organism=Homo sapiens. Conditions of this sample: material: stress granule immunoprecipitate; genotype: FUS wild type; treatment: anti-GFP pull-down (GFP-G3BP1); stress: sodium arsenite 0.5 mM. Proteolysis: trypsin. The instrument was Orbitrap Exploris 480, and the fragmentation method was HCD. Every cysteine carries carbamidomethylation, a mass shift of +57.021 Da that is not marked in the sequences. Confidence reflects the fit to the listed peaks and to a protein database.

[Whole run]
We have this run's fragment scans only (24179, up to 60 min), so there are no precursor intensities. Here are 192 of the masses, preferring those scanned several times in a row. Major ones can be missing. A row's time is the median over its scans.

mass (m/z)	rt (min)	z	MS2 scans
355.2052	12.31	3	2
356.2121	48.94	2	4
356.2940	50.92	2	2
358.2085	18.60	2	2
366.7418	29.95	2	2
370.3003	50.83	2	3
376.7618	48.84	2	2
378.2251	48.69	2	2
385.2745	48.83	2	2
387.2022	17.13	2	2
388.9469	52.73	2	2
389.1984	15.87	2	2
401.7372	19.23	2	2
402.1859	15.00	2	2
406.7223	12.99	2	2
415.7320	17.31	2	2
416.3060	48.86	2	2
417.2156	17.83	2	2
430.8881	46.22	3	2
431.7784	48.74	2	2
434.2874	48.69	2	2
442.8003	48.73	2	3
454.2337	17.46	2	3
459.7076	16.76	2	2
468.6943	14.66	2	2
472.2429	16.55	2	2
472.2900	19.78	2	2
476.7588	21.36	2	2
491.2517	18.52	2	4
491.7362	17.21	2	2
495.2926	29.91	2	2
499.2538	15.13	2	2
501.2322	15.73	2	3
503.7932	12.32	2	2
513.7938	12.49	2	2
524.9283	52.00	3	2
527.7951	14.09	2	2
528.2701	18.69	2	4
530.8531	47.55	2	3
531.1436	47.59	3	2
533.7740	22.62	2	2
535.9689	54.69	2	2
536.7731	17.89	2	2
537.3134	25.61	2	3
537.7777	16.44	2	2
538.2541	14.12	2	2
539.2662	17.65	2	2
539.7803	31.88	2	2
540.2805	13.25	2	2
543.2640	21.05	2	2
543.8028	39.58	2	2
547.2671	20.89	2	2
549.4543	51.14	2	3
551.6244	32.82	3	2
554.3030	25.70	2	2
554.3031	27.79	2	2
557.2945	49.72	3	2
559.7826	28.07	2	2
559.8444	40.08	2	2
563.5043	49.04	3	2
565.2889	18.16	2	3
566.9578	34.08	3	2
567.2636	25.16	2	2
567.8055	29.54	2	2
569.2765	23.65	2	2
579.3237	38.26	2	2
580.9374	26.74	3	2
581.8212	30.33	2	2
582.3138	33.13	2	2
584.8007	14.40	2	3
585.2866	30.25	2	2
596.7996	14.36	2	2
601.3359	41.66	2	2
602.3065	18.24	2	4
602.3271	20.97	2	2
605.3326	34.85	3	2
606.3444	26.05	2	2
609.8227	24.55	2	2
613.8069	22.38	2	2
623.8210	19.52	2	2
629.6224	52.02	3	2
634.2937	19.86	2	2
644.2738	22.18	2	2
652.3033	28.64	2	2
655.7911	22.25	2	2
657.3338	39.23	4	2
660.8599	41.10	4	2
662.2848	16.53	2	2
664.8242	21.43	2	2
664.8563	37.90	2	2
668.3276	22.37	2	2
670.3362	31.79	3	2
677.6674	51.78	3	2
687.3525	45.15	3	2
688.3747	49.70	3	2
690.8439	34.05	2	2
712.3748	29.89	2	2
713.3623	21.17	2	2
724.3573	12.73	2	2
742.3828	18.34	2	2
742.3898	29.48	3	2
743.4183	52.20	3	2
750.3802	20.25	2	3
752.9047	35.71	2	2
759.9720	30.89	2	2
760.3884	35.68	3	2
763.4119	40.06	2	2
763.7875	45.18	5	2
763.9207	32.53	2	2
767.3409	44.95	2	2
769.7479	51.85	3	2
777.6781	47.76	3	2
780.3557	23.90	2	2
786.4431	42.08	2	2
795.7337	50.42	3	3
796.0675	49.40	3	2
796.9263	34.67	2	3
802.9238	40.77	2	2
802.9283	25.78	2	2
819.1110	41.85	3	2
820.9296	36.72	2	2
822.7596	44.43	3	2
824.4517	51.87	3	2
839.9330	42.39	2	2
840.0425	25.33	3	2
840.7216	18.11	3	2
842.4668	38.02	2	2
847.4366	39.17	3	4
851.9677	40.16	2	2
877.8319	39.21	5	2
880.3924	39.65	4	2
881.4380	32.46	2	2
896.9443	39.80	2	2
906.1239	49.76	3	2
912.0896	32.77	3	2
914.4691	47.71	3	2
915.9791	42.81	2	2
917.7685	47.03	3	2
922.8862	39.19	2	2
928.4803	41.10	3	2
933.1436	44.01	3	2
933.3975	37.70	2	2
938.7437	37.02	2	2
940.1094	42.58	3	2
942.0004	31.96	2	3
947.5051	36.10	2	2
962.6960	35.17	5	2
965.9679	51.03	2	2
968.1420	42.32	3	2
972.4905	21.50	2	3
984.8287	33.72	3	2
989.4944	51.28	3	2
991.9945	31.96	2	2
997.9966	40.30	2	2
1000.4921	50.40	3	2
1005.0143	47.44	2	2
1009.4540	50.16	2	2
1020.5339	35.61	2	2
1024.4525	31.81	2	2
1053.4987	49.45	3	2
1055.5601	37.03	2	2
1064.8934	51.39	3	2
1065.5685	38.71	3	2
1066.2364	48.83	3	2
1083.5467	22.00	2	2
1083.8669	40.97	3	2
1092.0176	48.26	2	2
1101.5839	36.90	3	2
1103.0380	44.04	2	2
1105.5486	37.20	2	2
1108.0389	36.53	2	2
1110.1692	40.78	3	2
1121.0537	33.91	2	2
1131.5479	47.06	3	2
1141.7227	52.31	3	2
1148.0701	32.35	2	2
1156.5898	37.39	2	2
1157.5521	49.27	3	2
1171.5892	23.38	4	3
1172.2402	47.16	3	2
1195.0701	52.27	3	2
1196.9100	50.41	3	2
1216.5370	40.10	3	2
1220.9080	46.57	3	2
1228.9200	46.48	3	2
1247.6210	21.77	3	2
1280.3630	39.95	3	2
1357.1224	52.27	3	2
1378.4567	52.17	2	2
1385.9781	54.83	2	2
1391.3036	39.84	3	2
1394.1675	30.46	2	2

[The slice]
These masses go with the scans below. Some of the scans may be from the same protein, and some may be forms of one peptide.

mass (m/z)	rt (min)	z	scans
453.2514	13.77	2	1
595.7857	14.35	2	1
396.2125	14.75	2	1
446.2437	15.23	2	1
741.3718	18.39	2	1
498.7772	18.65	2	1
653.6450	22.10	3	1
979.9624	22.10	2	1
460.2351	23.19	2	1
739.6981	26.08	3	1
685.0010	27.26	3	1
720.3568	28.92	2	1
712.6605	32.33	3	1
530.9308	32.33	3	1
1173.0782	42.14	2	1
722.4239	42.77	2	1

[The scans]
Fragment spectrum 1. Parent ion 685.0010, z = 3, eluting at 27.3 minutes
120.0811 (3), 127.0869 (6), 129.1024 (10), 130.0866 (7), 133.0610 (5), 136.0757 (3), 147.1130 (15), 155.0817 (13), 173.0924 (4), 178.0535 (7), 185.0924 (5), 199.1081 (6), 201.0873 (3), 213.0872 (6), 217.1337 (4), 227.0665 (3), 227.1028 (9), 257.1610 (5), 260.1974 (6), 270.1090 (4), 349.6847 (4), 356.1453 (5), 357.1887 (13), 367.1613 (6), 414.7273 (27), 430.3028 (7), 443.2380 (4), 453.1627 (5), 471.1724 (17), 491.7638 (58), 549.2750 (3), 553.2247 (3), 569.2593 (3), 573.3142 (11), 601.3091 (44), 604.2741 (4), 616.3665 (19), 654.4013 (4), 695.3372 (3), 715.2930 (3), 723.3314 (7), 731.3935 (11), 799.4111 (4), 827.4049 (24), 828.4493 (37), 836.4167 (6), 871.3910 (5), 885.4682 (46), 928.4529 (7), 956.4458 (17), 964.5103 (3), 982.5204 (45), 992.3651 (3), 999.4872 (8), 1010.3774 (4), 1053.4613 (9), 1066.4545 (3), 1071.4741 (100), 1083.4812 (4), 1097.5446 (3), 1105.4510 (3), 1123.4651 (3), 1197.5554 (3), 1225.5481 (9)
Peak assignments:
147.1130,y1 +K
260.1974,y2 +L
430.3028,y4 +GL
616.3665,y6 +GE
731.3935,y7 +D
828.4493,y8 +P
414.7273,y8++
885.4682,y9 +G
443.2380,y9++
982.5204,y10 +P
491.7638,y10++
1097.5446,y11 +D
549.2750,y11++
201.0873,b2 +AE
357.1887,b3 +R
601.3091,b5 +PF
349.6847,b6++ +P
827.4049,b7 +E
956.4458,b8 +E
1071.4741,b9 +D
1225.5481,b11 +PG
129.1024,y1-H2O
130.0866,y1-NH3
964.5103,y10-H2O
1053.4613,b9-H2O
604.2741,b11-H2O++
173.0924,a2
573.3142,a5
799.4111,a7
928.4529,a8
1197.5554,a11
127.0869,PG-CO internal
155.0817,PG internal
185.0924,DP-CO internal
199.1081,PE-CO internal
213.0872,DP internal
227.1028,PE internal
270.1090,DPG internal
356.1453,PEE internal
367.1613,DPGP internal
471.1724,PEED internal
553.2247,PGPDGE internal
569.2593,PDGEGL internal
715.2930,PFPEED internal
120.0811,immonium F
Best match: AERPFPEEDPGPDGEGLLK, probability 99%
Source protein: Centrobin (CNTROB, Q8N137)

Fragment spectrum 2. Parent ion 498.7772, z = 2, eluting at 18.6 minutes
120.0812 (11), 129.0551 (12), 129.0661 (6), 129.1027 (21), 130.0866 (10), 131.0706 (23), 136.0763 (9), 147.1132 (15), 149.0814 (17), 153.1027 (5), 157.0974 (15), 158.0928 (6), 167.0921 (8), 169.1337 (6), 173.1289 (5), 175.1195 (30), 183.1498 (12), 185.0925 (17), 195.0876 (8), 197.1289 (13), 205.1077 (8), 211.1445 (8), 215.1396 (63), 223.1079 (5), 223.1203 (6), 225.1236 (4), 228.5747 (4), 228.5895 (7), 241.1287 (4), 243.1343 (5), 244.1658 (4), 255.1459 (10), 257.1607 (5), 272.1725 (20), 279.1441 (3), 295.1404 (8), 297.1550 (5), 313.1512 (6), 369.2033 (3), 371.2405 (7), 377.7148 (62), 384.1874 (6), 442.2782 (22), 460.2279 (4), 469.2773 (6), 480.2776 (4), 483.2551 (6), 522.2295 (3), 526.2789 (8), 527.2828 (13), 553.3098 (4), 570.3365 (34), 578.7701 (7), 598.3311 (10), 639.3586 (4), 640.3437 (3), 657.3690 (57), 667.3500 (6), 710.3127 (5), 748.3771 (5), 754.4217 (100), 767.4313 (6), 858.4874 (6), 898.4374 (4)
Peak assignments:
175.1195,y1 +R
272.1725,y2 +P
371.2405,y3 +V
442.2782,y4 +A
570.3365,y5 +Q
657.3690,y6 +S
754.4217,y7 +P
377.7148,y7++
243.1343,b2 +EI
158.0928,y1-NH3
255.1459,y2-NH3
553.3098,y5-NH3
639.3586,y6-H2O
640.3437,y6-NH3
369.2033,y7-NH3++
225.1236,b2-H2O
215.1396,a2
157.0974,PS-CO internal
169.1337,VP-CO internal
183.1498,IP-CO internal
185.0925,PS internal
197.1289,VP internal
211.1445,IP internal
295.1404,PSQ-H2O internal
313.1512,PSQ internal
384.1874,PSQA internal
483.2551,PSQAV internal
Best match: EIPSQAVPR, probability 99%
Source protein: Centrobin (CNTROB, Q8N137)

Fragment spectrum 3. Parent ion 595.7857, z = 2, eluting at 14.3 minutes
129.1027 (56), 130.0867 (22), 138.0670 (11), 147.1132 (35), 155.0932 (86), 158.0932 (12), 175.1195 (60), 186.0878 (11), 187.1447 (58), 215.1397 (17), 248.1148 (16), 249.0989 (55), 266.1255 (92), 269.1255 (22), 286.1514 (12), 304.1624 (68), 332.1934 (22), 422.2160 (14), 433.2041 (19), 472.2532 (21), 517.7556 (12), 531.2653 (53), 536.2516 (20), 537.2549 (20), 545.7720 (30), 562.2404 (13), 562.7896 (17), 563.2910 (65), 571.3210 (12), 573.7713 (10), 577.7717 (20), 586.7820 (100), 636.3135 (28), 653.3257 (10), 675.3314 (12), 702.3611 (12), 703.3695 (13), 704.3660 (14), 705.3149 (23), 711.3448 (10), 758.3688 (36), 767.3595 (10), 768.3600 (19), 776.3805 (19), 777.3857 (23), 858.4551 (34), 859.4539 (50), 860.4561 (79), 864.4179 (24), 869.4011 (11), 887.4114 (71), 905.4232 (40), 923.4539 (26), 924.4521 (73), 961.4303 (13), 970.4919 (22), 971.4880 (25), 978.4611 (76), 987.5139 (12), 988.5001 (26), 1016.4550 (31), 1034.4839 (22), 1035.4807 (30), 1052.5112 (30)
Peak assignments:
175.1195,y1 +R
304.1624,y2 +E
433.2041,y3 +E
675.3314,y5 +LE
776.3805,y6 +T
905.4232,y7 +E
531.2653,y8++ +R
286.1514,b2 +ER
758.3688,b6
887.4114,b7 +E
1016.4550,b8 +E
158.0932,y1-NH3
269.1255,b2-NH3
869.4011,b7-H2O
586.7820,precursor-H2O++
Best match: ERETLEEER, probability 99%
Source protein: Centrobin (CNTROB, Q8N137)

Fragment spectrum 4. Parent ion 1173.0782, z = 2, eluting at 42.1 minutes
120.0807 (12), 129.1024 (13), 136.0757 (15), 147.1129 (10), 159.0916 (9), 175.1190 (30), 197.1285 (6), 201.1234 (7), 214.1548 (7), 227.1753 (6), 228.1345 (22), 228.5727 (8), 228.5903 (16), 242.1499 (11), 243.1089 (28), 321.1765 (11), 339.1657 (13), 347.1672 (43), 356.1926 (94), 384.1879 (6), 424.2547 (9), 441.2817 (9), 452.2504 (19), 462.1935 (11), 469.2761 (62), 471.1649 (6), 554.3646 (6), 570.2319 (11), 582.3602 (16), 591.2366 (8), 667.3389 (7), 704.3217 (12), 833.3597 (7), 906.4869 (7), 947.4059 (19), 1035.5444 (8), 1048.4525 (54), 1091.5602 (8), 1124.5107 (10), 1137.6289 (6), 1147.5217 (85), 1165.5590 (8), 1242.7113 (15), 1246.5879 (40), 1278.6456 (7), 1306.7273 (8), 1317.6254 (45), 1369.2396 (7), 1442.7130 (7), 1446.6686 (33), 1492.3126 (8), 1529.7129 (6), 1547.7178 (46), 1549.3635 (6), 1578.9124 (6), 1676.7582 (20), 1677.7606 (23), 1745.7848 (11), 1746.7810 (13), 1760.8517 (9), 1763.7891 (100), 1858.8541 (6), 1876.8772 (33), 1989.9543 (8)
Peak assignments:
175.1190,y1 +R
347.1672,y3 +GD
462.1935,y4 +D
591.2366,y5 +E
704.3217,y6 +L
833.3597,y7 +E
947.4059,y8 +N
1048.4525,y9 +T
1147.5217,y10 +V
1246.5879,y11 +V
1317.6254,y12 +A
1446.6686,y13 +E
1547.7178,y14 +T
1676.7582,y15 +E
1763.7891,y16 +S
1876.8772,y17 +I
1989.9543,y18 +L
228.1345,b2 +IN
356.1926,b3 +Q
469.2761,b4 +L
582.3602,b5 +I
1529.7129,y14-H2O
1745.7848,y16-H2O
1858.8541,y17-H2O
339.1657,b3-NH3
452.2504,b4-NH3
441.2817,a4
554.3646,a5
201.1234,IS internal
214.1548,QL-CO internal
227.1753,LI internal
242.1499,QL internal
243.1089,NQ internal
1677.7606,y15 M+1
1746.7810,y16-H2O M+1
Best match: INQLISETEAVVTNELEDGDR, probability 99%
Source protein: Solute carrier family 53 member 1 (XPR1, Q9UBH6)

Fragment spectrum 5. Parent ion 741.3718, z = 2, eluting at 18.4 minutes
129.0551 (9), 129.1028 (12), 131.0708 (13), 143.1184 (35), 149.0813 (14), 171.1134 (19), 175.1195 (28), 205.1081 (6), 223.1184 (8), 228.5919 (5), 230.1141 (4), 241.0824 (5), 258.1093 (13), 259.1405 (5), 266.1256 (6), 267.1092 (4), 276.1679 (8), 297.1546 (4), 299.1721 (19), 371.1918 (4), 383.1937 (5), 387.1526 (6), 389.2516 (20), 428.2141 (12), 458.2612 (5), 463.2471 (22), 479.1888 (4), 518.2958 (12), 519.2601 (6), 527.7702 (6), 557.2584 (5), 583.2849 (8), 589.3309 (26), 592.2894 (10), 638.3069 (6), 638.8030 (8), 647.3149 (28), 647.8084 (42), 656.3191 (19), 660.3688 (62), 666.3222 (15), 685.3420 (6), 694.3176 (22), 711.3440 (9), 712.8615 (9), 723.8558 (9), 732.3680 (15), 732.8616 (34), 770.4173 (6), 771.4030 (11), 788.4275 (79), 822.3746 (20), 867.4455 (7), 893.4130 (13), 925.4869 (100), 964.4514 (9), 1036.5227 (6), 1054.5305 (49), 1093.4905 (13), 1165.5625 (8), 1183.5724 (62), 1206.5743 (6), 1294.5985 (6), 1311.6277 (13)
Peak assignments:
175.1195,y1 +R
276.1679,y2 +T
389.2516,y3 +L
518.2958,y4 +E
589.3309,y5 +A
660.3688,y6 +A
788.4275,y7 +Q
925.4869,y8 +H
463.2471,y8++
1054.5305,y9 +E
527.7702,y9++
1183.5724,y10 +E
592.2894,y10++
1311.6277,y11 +Q
656.3191,y11++
712.8615,y12++ +L
171.1134,b2 +GL
299.1721,b3 +Q
428.2141,b4 +E
557.2584,b5 +E
694.3176,b6 +H
822.3746,b7 +Q
893.4130,b8 +A
964.4514,b9 +A
1093.4905,b10 +E
1206.5743,b11 +L
259.1405,y2-NH3
770.4173,y7-H2O
771.4030,y7-NH3
1036.5227,y9-H2O
519.2601,y9-NH3++
1165.5625,y10-H2O
583.2849,y10-H2O++
1294.5985,y11-NH3
647.3149,y11-H2O++
647.8084,y11-NH3++
143.1184,a2
666.3222,a6
732.3680,precursor-H2O++
732.8616,precursor-NH3++
230.1141,QE-CO internal
258.1093,QE internal
266.1256,HQ internal
267.1092,EH internal
371.1918,LQE internal
387.1526,QEE internal
Best match: GLQEEHQAAELTR, probability 99%
Source protein: Centrobin (CNTROB, Q8N137)

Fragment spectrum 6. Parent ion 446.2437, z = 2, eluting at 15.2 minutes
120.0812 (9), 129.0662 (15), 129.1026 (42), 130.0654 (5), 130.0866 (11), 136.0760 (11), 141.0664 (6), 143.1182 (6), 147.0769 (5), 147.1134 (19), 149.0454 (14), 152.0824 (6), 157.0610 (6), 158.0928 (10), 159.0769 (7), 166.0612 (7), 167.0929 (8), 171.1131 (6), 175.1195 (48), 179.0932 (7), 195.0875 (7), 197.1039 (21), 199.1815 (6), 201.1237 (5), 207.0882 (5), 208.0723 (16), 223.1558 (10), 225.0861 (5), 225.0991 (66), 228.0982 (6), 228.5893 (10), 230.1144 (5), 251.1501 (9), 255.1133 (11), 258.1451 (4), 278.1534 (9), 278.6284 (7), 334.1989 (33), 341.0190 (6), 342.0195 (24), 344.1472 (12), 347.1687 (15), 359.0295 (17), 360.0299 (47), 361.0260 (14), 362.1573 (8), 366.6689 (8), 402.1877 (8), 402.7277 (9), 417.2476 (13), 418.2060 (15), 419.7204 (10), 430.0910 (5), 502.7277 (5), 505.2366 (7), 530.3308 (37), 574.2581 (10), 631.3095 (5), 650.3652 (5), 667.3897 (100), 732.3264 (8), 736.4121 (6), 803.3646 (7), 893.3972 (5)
Peak assignments:
175.1195,y1 +R
417.2476,y3 +LE
530.3308,y4 +I
667.3897,y5 +H
334.1989,y5++
402.7277,y6++ +H
225.0991,b2 +SH
362.1573,b3 +H
158.0928,y1-NH3
650.3652,y5-NH3
207.0882,b2-H2O
344.1472,b3-H2O
197.1039,a2
223.1558,HI-CO internal
251.1501,HI internal
Best match: SHHILER, probability 99%
Source protein: Centrosomal protein of 63 kDa (CEP63, Q96MT8)

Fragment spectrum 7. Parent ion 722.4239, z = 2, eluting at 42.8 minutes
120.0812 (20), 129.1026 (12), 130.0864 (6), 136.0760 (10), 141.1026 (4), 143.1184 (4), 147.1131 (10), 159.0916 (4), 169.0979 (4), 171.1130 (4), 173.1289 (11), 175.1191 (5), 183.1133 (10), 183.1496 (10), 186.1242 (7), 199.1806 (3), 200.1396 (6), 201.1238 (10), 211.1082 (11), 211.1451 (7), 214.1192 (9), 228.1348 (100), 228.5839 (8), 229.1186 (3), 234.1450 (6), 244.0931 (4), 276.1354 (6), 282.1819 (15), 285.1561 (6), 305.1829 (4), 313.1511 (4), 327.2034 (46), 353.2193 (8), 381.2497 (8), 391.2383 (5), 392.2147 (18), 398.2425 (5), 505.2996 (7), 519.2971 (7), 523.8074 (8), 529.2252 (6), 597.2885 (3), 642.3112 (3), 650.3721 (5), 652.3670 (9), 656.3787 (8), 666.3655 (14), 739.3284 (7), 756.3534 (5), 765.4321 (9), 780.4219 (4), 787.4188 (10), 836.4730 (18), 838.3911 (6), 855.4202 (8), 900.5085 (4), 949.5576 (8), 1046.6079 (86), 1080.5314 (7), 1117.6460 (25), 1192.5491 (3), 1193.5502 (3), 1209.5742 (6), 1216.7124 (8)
Peak assignments:
147.1131,y1 +K
391.2383,y3 +ML
519.2971,y4 +Q
666.3655,y5 +F
765.4321,y6 +V
836.4730,y7 +A
949.5576,y8 +L
1046.6079,y9 +P
523.8074,y9++
1117.6460,y10 +A
1216.7124,y11 +V
228.1348,b2 +LN
327.2034,b3 +V
398.2425,b4 +A
129.1026,y1-H2O
130.0864,y1-NH3
211.1082,b2-NH3
200.1396,a2
141.1026,AP-CO internal
169.0979,AP internal
183.1496,PL-CO internal
186.1242,NV-CO internal
211.1451,PL internal
214.1192,NV internal
276.1354,FQ internal
282.1819,APL internal
285.1561,NVA internal
353.2193,APLA internal
381.2497,VAPL internal
656.3787,PLAVFQ internal
120.0812,immonium F
Best match: LNVAPLAVFQMLK, probability 99%
Source protein: Mitotic-spindle organizing protein 2B (MZT2B, Q6NZ67) (or a close relative)
Probable co-eluting peptide: LGEDNINVVEGNEQFISASK, 3+, precursor 721.69. Ions: b2 171.1130, y2 234.1450, y3 305.1829, y4 392.2147, y5 505.2996, b5 529.2252, b6 642.3112, y6 652.3670, b7 756.3534, y7 780.4219, b8 855.4202, y10 1080.5314, y11 1209.5742

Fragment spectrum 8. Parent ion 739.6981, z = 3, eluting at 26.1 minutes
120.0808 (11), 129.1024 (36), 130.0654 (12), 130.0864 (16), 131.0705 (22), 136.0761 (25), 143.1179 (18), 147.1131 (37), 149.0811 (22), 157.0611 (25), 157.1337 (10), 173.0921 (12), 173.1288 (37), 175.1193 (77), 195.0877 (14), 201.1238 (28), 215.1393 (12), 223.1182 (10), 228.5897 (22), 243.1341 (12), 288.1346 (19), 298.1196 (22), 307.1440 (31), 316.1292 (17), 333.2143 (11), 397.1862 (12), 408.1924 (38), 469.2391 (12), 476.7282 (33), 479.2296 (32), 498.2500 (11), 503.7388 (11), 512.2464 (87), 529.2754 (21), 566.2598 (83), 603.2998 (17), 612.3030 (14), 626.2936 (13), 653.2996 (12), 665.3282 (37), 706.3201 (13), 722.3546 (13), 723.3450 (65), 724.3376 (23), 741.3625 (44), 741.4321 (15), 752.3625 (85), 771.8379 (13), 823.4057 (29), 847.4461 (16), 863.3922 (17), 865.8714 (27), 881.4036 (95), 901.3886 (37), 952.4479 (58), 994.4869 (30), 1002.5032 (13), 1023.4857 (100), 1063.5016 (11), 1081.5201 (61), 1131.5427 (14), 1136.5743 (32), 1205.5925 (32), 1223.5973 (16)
Peak assignments:
147.1131,y1 +K
307.1440,y2 +C
408.1924,y3 +T
479.2296,y4 +A
566.2598,y5 +S
665.3282,y6 +V
752.3625,y7 +S
881.4036,y8 +E
994.4869,y9 +L
1081.5201,y10 +S
173.0921,b2 +AT
653.2996,b6
724.3376,b7 +A
823.4057,b8 +V
952.4479,b9 +E
476.7282,b9++
1023.4857,b10 +A
512.2464,b10++
1136.5743,b11 +I
1223.5973,b12 +S
612.3030,b12++
129.1024,y1-H2O
130.0864,y1-NH3
863.3922,y8-H2O
1063.5016,y10-H2O
706.3201,b7-H2O
1205.5925,b12-H2O
603.2998,b12-H2O++
173.1288,IS-CO internal
201.1238,IS internal
215.1393,LE-CO internal
243.1341,LE internal
Best match: ATNTQHAVEAISLESVSATCK, probability 99%
Source protein: a variant or close relative of Centrosomal protein of 63 kDa (CEP63, Q96MT8)

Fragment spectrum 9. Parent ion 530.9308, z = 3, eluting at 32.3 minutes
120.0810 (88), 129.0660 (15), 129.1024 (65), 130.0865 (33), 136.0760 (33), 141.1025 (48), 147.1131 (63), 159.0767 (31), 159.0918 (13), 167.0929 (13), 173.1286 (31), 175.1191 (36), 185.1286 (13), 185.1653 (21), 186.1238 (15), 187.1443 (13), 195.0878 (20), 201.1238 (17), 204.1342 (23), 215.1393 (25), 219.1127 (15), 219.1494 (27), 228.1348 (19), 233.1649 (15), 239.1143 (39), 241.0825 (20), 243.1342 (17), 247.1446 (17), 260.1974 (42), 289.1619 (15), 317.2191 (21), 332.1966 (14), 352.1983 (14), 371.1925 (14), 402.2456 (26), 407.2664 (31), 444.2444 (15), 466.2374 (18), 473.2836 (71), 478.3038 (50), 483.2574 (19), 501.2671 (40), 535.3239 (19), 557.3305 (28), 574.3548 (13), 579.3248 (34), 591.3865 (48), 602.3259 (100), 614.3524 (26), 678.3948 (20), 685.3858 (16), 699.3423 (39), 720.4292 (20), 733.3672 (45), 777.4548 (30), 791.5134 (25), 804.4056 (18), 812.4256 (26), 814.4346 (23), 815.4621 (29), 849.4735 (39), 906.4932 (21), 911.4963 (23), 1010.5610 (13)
Peak assignments:
175.1191,y1 +R
289.1619,y2 +N
402.2456,y3 +L
473.2836,y4 +A
602.3259,y5 +E
733.3672,y6 +M
804.4056,y7 +A
243.1342,b2 +LE
371.1925,b3 +Q
215.1393,a2
Best match: LEQSLSEAMEALNR, probability 99%
Source protein: Centrobin (CNTROB, Q8N137)

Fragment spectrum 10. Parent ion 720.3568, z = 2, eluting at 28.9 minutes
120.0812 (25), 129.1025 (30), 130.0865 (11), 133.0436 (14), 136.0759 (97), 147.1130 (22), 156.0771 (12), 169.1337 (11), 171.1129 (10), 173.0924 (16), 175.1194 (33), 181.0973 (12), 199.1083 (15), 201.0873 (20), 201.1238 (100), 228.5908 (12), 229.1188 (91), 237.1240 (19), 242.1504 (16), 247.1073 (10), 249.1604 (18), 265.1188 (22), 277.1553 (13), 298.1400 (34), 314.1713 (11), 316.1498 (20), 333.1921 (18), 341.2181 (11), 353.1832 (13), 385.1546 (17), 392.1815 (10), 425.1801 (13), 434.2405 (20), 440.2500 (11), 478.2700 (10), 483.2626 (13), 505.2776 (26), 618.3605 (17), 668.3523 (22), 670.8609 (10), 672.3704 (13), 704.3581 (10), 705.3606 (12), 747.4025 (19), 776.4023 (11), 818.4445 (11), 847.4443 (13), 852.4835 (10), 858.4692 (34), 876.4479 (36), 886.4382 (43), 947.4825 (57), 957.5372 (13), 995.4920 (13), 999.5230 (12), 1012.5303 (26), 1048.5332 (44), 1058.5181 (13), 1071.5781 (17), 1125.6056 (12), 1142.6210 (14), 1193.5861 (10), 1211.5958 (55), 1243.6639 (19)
Peak assignments:
147.1130,y1 +K
333.1921,y2 +W
434.2405,y3 +T
505.2776,y4 +A
618.3605,y5 +I
747.4025,y6 +E
876.4479,y7 +E
947.4825,y8 +A
1048.5332,y9 +T
1211.5958,y10 +Y
229.1188,b2 +VE
392.1815,b3 +Y
129.1025,y1-H2O
130.0865,y1-NH3
1193.5861,y10-H2O
201.1238,a2
173.0924,TA internal
201.0873,AE internal
237.1240,YT-CO internal
247.1073,YT-H2O internal
265.1188,YT internal
314.1713,EIA internal
136.0759,immonium Y
Best match: VEYTAEEIATWK, probability 99%
Source protein: Tyrosine 3-monooxygenase (TH, P07101)

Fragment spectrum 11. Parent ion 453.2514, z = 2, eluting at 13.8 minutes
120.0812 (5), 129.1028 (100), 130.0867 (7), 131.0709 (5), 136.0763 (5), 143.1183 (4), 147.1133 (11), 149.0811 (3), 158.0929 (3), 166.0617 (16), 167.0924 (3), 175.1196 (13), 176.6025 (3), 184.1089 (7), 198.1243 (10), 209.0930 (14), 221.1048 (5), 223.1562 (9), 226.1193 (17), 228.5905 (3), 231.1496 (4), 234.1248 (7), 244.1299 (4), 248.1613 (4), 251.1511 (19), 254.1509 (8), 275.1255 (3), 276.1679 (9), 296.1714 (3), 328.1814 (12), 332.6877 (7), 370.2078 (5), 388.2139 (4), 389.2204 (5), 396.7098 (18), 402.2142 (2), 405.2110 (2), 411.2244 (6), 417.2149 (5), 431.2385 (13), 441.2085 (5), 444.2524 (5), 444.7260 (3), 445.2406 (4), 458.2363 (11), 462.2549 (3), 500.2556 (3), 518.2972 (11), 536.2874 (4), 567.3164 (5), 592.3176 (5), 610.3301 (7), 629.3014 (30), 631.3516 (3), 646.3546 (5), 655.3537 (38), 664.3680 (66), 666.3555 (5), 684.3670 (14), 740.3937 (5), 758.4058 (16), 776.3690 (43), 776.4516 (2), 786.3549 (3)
Peak assignments:
175.1196,y1 +R
276.1679,y2 +T
405.2110,y3 +E
518.2972,y4 +L
655.3537,y5 +H
328.1814,y5++
396.7098,y6++ +H
251.1511,b2 +IH
388.2139,b3 +H
158.0929,y1-NH3
223.1562,a2
444.2524,precursor-H2O++
Best match: IHHLETR, probability 99%
Source protein: Tyrosine 3-monooxygenase (TH, P07101)

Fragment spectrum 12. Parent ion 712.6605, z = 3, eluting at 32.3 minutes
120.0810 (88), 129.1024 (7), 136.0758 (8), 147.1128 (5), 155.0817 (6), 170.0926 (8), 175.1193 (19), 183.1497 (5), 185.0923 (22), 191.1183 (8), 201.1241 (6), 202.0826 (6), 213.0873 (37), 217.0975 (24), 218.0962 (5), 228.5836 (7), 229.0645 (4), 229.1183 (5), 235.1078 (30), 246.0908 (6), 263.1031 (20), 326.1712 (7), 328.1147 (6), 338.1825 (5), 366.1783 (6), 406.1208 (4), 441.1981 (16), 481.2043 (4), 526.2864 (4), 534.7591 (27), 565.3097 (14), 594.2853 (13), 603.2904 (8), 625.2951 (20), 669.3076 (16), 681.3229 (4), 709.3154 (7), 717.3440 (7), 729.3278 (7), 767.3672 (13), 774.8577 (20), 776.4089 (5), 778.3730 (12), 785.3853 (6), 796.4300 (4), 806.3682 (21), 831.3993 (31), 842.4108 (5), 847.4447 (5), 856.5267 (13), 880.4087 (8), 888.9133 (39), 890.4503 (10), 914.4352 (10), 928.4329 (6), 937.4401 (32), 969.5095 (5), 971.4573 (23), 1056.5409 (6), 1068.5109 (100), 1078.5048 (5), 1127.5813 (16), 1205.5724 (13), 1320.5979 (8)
Peak assignments:
175.1193,y1 +R
338.1825,y2 +Y
565.3097,y4 +QV
767.3672,y6 +SD
914.4352,y7 +F
971.4573,y8 +G
1068.5109,y9 +P
534.7591,y9++
1205.5724,y10 +H
603.2904,y10++
1320.5979,y11 +D
717.3440,y12++ +L
774.8577,y13++ +D
831.3993,y14++ +L
888.9133,y15++ +D
937.4401,y16++ +P
625.2951,y16+++
263.1031,b2 +FD
594.2853,y10-H2O++
928.4329,y16-H2O++
235.1078,a2
155.0817,PG internal
185.0923,DP-CO internal
201.1241,DL-CO internal
213.0873,DP internal
229.1183,DL internal
326.1712,PDL internal
328.1147,DPD internal
366.1783,LDH internal
441.1981,DPDL internal
481.2043,DLDH internal
669.3076,PDLDLD internal
120.0810,immonium F
136.0758,immonium Y
Best match: FDPDLDLDHPGFSDQVYR, probability 99%
Source protein: Tyrosine 3-monooxygenase (TH, P07101)

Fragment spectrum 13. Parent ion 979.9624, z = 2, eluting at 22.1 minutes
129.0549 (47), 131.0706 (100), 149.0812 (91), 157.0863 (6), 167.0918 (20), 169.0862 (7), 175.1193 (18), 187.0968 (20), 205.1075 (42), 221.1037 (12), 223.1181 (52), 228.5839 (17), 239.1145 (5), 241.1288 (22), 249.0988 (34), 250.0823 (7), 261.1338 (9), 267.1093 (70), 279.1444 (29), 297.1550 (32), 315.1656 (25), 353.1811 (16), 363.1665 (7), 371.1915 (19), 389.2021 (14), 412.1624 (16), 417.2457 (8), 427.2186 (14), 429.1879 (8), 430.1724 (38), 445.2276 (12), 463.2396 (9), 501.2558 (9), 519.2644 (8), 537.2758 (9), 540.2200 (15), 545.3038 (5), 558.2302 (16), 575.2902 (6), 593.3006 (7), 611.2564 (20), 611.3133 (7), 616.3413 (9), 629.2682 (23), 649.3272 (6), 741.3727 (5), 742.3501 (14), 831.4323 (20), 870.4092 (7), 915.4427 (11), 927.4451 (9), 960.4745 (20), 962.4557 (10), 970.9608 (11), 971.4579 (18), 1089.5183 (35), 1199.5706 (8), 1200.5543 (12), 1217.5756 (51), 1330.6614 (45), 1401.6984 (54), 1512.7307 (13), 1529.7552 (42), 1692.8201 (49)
Peak assignments:
175.1193,y1 +R
417.2457,y3 +LE
545.3038,y4 +Q
616.3413,y5 +A
831.4323,y7 +SQ
960.4745,y8 +E
1089.5183,y9 +E
1217.5756,y10 +Q
1330.6614,y11 +L
1401.6984,y12 +A
1529.7552,y13 +Q
1692.8201,y14 +Y
915.4427,y15++ +H
267.1093,b2 +EH
430.1724,b3 +Y
558.2302,b4 +Q
629.2682,b5 +A
742.3501,b6 +L
870.4092,b7 +Q
1199.5706,y10-H2O
1200.5543,y10-NH3
1512.7307,y13-NH3
249.0988,b2-H2O
412.1624,b3-H2O
540.2200,b4-H2O
611.2564,b5-H2O
239.1145,a2
970.9608,precursor-H2O++
971.4579,precursor-NH3++
353.1811,LQE-H2O internal
363.1665,YQA internal
371.1915,LQE internal
429.1879,HYQ internal
Best match: EHYQALQEESQAQLER, probability 99%
Source protein: Centrobin (CNTROB, Q8N137)

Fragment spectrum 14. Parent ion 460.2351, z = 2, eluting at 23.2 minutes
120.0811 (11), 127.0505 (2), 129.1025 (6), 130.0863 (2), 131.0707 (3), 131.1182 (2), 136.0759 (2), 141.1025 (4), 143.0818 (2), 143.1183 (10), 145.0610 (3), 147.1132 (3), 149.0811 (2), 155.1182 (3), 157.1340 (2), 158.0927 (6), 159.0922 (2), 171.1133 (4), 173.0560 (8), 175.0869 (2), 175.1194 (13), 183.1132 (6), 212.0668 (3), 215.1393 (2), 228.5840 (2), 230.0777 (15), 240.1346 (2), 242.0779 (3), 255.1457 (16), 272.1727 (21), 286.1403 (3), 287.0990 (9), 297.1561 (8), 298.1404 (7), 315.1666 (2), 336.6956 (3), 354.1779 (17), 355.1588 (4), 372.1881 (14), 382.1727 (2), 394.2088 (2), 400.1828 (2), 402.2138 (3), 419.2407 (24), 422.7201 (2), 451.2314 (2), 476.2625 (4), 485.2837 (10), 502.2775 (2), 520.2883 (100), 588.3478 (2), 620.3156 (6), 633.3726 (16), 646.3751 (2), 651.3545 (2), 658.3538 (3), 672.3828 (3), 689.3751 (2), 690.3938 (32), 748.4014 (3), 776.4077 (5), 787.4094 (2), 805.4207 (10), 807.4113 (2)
Peak assignments:
175.1194,y1 +R
272.1727,y2 +P
419.2407,y3 +F
520.2883,y4 +T
633.3726,y5 +L
690.3938,y6 +G
805.4207,y7 +D
230.0777,b3 +GGD
287.0990,b4 +G
400.1828,b5 +L
158.0927,y1-NH3
255.1457,y2-NH3
402.2138,y3-NH3
502.2775,y4-H2O
672.3828,y6-H2O
336.6956,y6-H2O++
787.4094,y7-H2O
394.2088,y7-H2O++
422.7201,y8-H2O++
212.0668,b3-H2O
382.1727,b5-H2O
372.1881,a5
451.2314,precursor-H2O++
143.1183,GL-CO internal
145.0610,GD-CO internal
171.1133,GL internal
173.0560,GD internal
215.1393,LT internal
286.1403,DGL internal
120.0811,immonium F
Best match: GGDGLTFPR, probability 99%
Source protein: Centrobin (CNTROB, Q8N137)

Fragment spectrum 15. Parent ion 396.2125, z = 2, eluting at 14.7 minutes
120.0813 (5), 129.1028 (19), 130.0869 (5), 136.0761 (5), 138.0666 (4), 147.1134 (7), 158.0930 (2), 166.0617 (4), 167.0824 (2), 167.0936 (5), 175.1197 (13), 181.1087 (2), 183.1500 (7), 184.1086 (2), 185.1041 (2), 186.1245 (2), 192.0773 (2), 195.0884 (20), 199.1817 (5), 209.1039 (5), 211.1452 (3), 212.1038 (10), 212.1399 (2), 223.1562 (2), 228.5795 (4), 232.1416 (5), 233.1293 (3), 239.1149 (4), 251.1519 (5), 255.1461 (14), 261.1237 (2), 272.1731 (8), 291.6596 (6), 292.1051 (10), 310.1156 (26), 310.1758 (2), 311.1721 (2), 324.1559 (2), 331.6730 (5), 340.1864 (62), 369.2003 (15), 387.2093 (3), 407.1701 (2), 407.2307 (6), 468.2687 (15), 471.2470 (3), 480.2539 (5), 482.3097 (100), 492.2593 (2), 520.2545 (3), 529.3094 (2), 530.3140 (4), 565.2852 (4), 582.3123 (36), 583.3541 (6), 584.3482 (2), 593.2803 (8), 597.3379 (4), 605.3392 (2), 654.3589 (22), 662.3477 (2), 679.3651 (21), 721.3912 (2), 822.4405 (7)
Peak assignments:
175.1197,y1 +R
272.1731,y2 +P
482.3097,y4 +PI
597.3379,y5 +D
654.3589,y6 +G
195.0884,b2 +HG
310.1156,b3 +D
407.1701,b4 +P
520.2545,b5 +I
158.0930,y1-NH3
255.1461,y2-NH3
292.1051,b3-H2O
167.0936,a2
492.2593,a5
387.2093,precursor-H2O++
183.1500,PI-CO internal
211.1452,PI internal
Best match: HGDPIPR, probability 99%
Source protein: Tyrosine 3-monooxygenase (TH, P07101)

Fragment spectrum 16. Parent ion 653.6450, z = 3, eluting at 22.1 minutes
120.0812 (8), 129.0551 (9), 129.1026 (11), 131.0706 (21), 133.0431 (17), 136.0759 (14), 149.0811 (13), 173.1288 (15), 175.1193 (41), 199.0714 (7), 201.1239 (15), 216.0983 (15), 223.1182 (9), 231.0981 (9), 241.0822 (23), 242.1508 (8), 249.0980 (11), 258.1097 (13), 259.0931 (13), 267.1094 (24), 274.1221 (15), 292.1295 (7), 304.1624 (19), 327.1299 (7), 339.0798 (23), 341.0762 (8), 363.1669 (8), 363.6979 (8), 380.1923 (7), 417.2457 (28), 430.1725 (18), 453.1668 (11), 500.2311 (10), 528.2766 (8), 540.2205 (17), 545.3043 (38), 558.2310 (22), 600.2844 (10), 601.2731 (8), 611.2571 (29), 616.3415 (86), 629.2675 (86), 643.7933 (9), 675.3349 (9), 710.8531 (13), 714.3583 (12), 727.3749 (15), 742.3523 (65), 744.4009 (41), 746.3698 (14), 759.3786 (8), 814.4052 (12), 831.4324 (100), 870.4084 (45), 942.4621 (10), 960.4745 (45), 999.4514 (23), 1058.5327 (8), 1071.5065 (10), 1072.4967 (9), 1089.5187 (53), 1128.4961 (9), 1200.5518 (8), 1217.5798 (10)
The same neutral mass as scan 13, in a different charge state and at about the same time. Recurring here: scan 13's y1, y3, y4, y5, y7, y8, y9 and y10.
Peak assignments:
175.1193,y1 +R
304.1624,y2 +E
417.2457,y3 +L
545.3043,y4 +Q
616.3415,y5 +A
744.4009,y6 +Q
831.4324,y7 +S
960.4745,y8 +E
1089.5187,y9 +E
1217.5798,y10 +Q
267.1094,b2 +EH
430.1725,b3 +Y
558.2310,b4 +Q
629.2675,b5 +A
742.3523,b6 +L
870.4084,b7 +Q
999.4514,b8 +E
500.2311,b8++
1128.4961,b9 +E
528.2766,y4-NH3
727.3749,y6-NH3
363.6979,y6-H2O++
814.4052,y7-NH3
942.4621,y8-H2O
1071.5065,y9-H2O
1072.4967,y9-NH3
1200.5518,y10-NH3
600.2844,y10-H2O++
249.0980,b2-H2O
540.2205,b4-H2O
611.2571,b5-H2O
363.1669,b6-NH3++
601.2731,a5
714.3583,a6
216.0983,SQ internal
231.0981,EE-CO internal
241.0822,EE-H2O internal
242.1508,LQ internal
258.1097,QE internal
259.0931,EE internal
292.1295,YQ internal
136.0759,immonium Y
Best match: EHYQALQEESQAQLER, probability 99%
Source protein: Centrobin (CNTROB, Q8N137)

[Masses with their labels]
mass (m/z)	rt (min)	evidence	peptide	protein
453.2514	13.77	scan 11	IHHLETR	TH
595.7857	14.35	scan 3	ERETLEEER	CNTROB
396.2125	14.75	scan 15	HGDPIPR	TH
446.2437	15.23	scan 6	SHHILER	CEP63
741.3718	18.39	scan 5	GLQEEHQAAELTR	CNTROB
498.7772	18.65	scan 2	EIPSQAVPR	CNTROB
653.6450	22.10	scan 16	EHYQALQEESQAQLER	CNTROB
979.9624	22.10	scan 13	EHYQALQEESQAQLER	CNTROB
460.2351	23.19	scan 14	GGDGLTFPR	CNTROB
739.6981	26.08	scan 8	ATNTQHAVEAISLESVSATCK	a variant or close relative of CEP63
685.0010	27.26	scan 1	AERPFPEEDPGPDGEGLLK	CNTROB
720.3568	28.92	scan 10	VEYTAEEIATWK	TH
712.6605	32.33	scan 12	FDPDLDLDHPGFSDQVYR	TH
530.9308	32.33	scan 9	LEQSLSEAMEALNR	CNTROB
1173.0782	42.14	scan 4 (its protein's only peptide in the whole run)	INQLISETEAVVTNELEDGDR	XPR1 (rests on one peptide)
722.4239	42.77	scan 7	LNVAPLAVFQMLK	MZT2B (or a close relative)

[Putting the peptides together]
- Scans 1, 2, 3, 5, 9, 13, 14 and 16: 7 peptides of Centrobin (CNTROB, Q8N137). These scans cover residues 259-271, 281-294, 305-313, 371-386, 680-698, 794-802 and 862-870 of its 903 residues.
- Scans 6 and 8: 2 peptides of Centrosomal protein of 63 kDa (CEP63, Q96MT8) or of its close relatives.
- Scans 10, 11, 12 and 15: 4 peptides of Tyrosine 3-monooxygenase (TH, P07101). These scans cover residues 141-147, 214-231 and 246-264 of its 528 residues.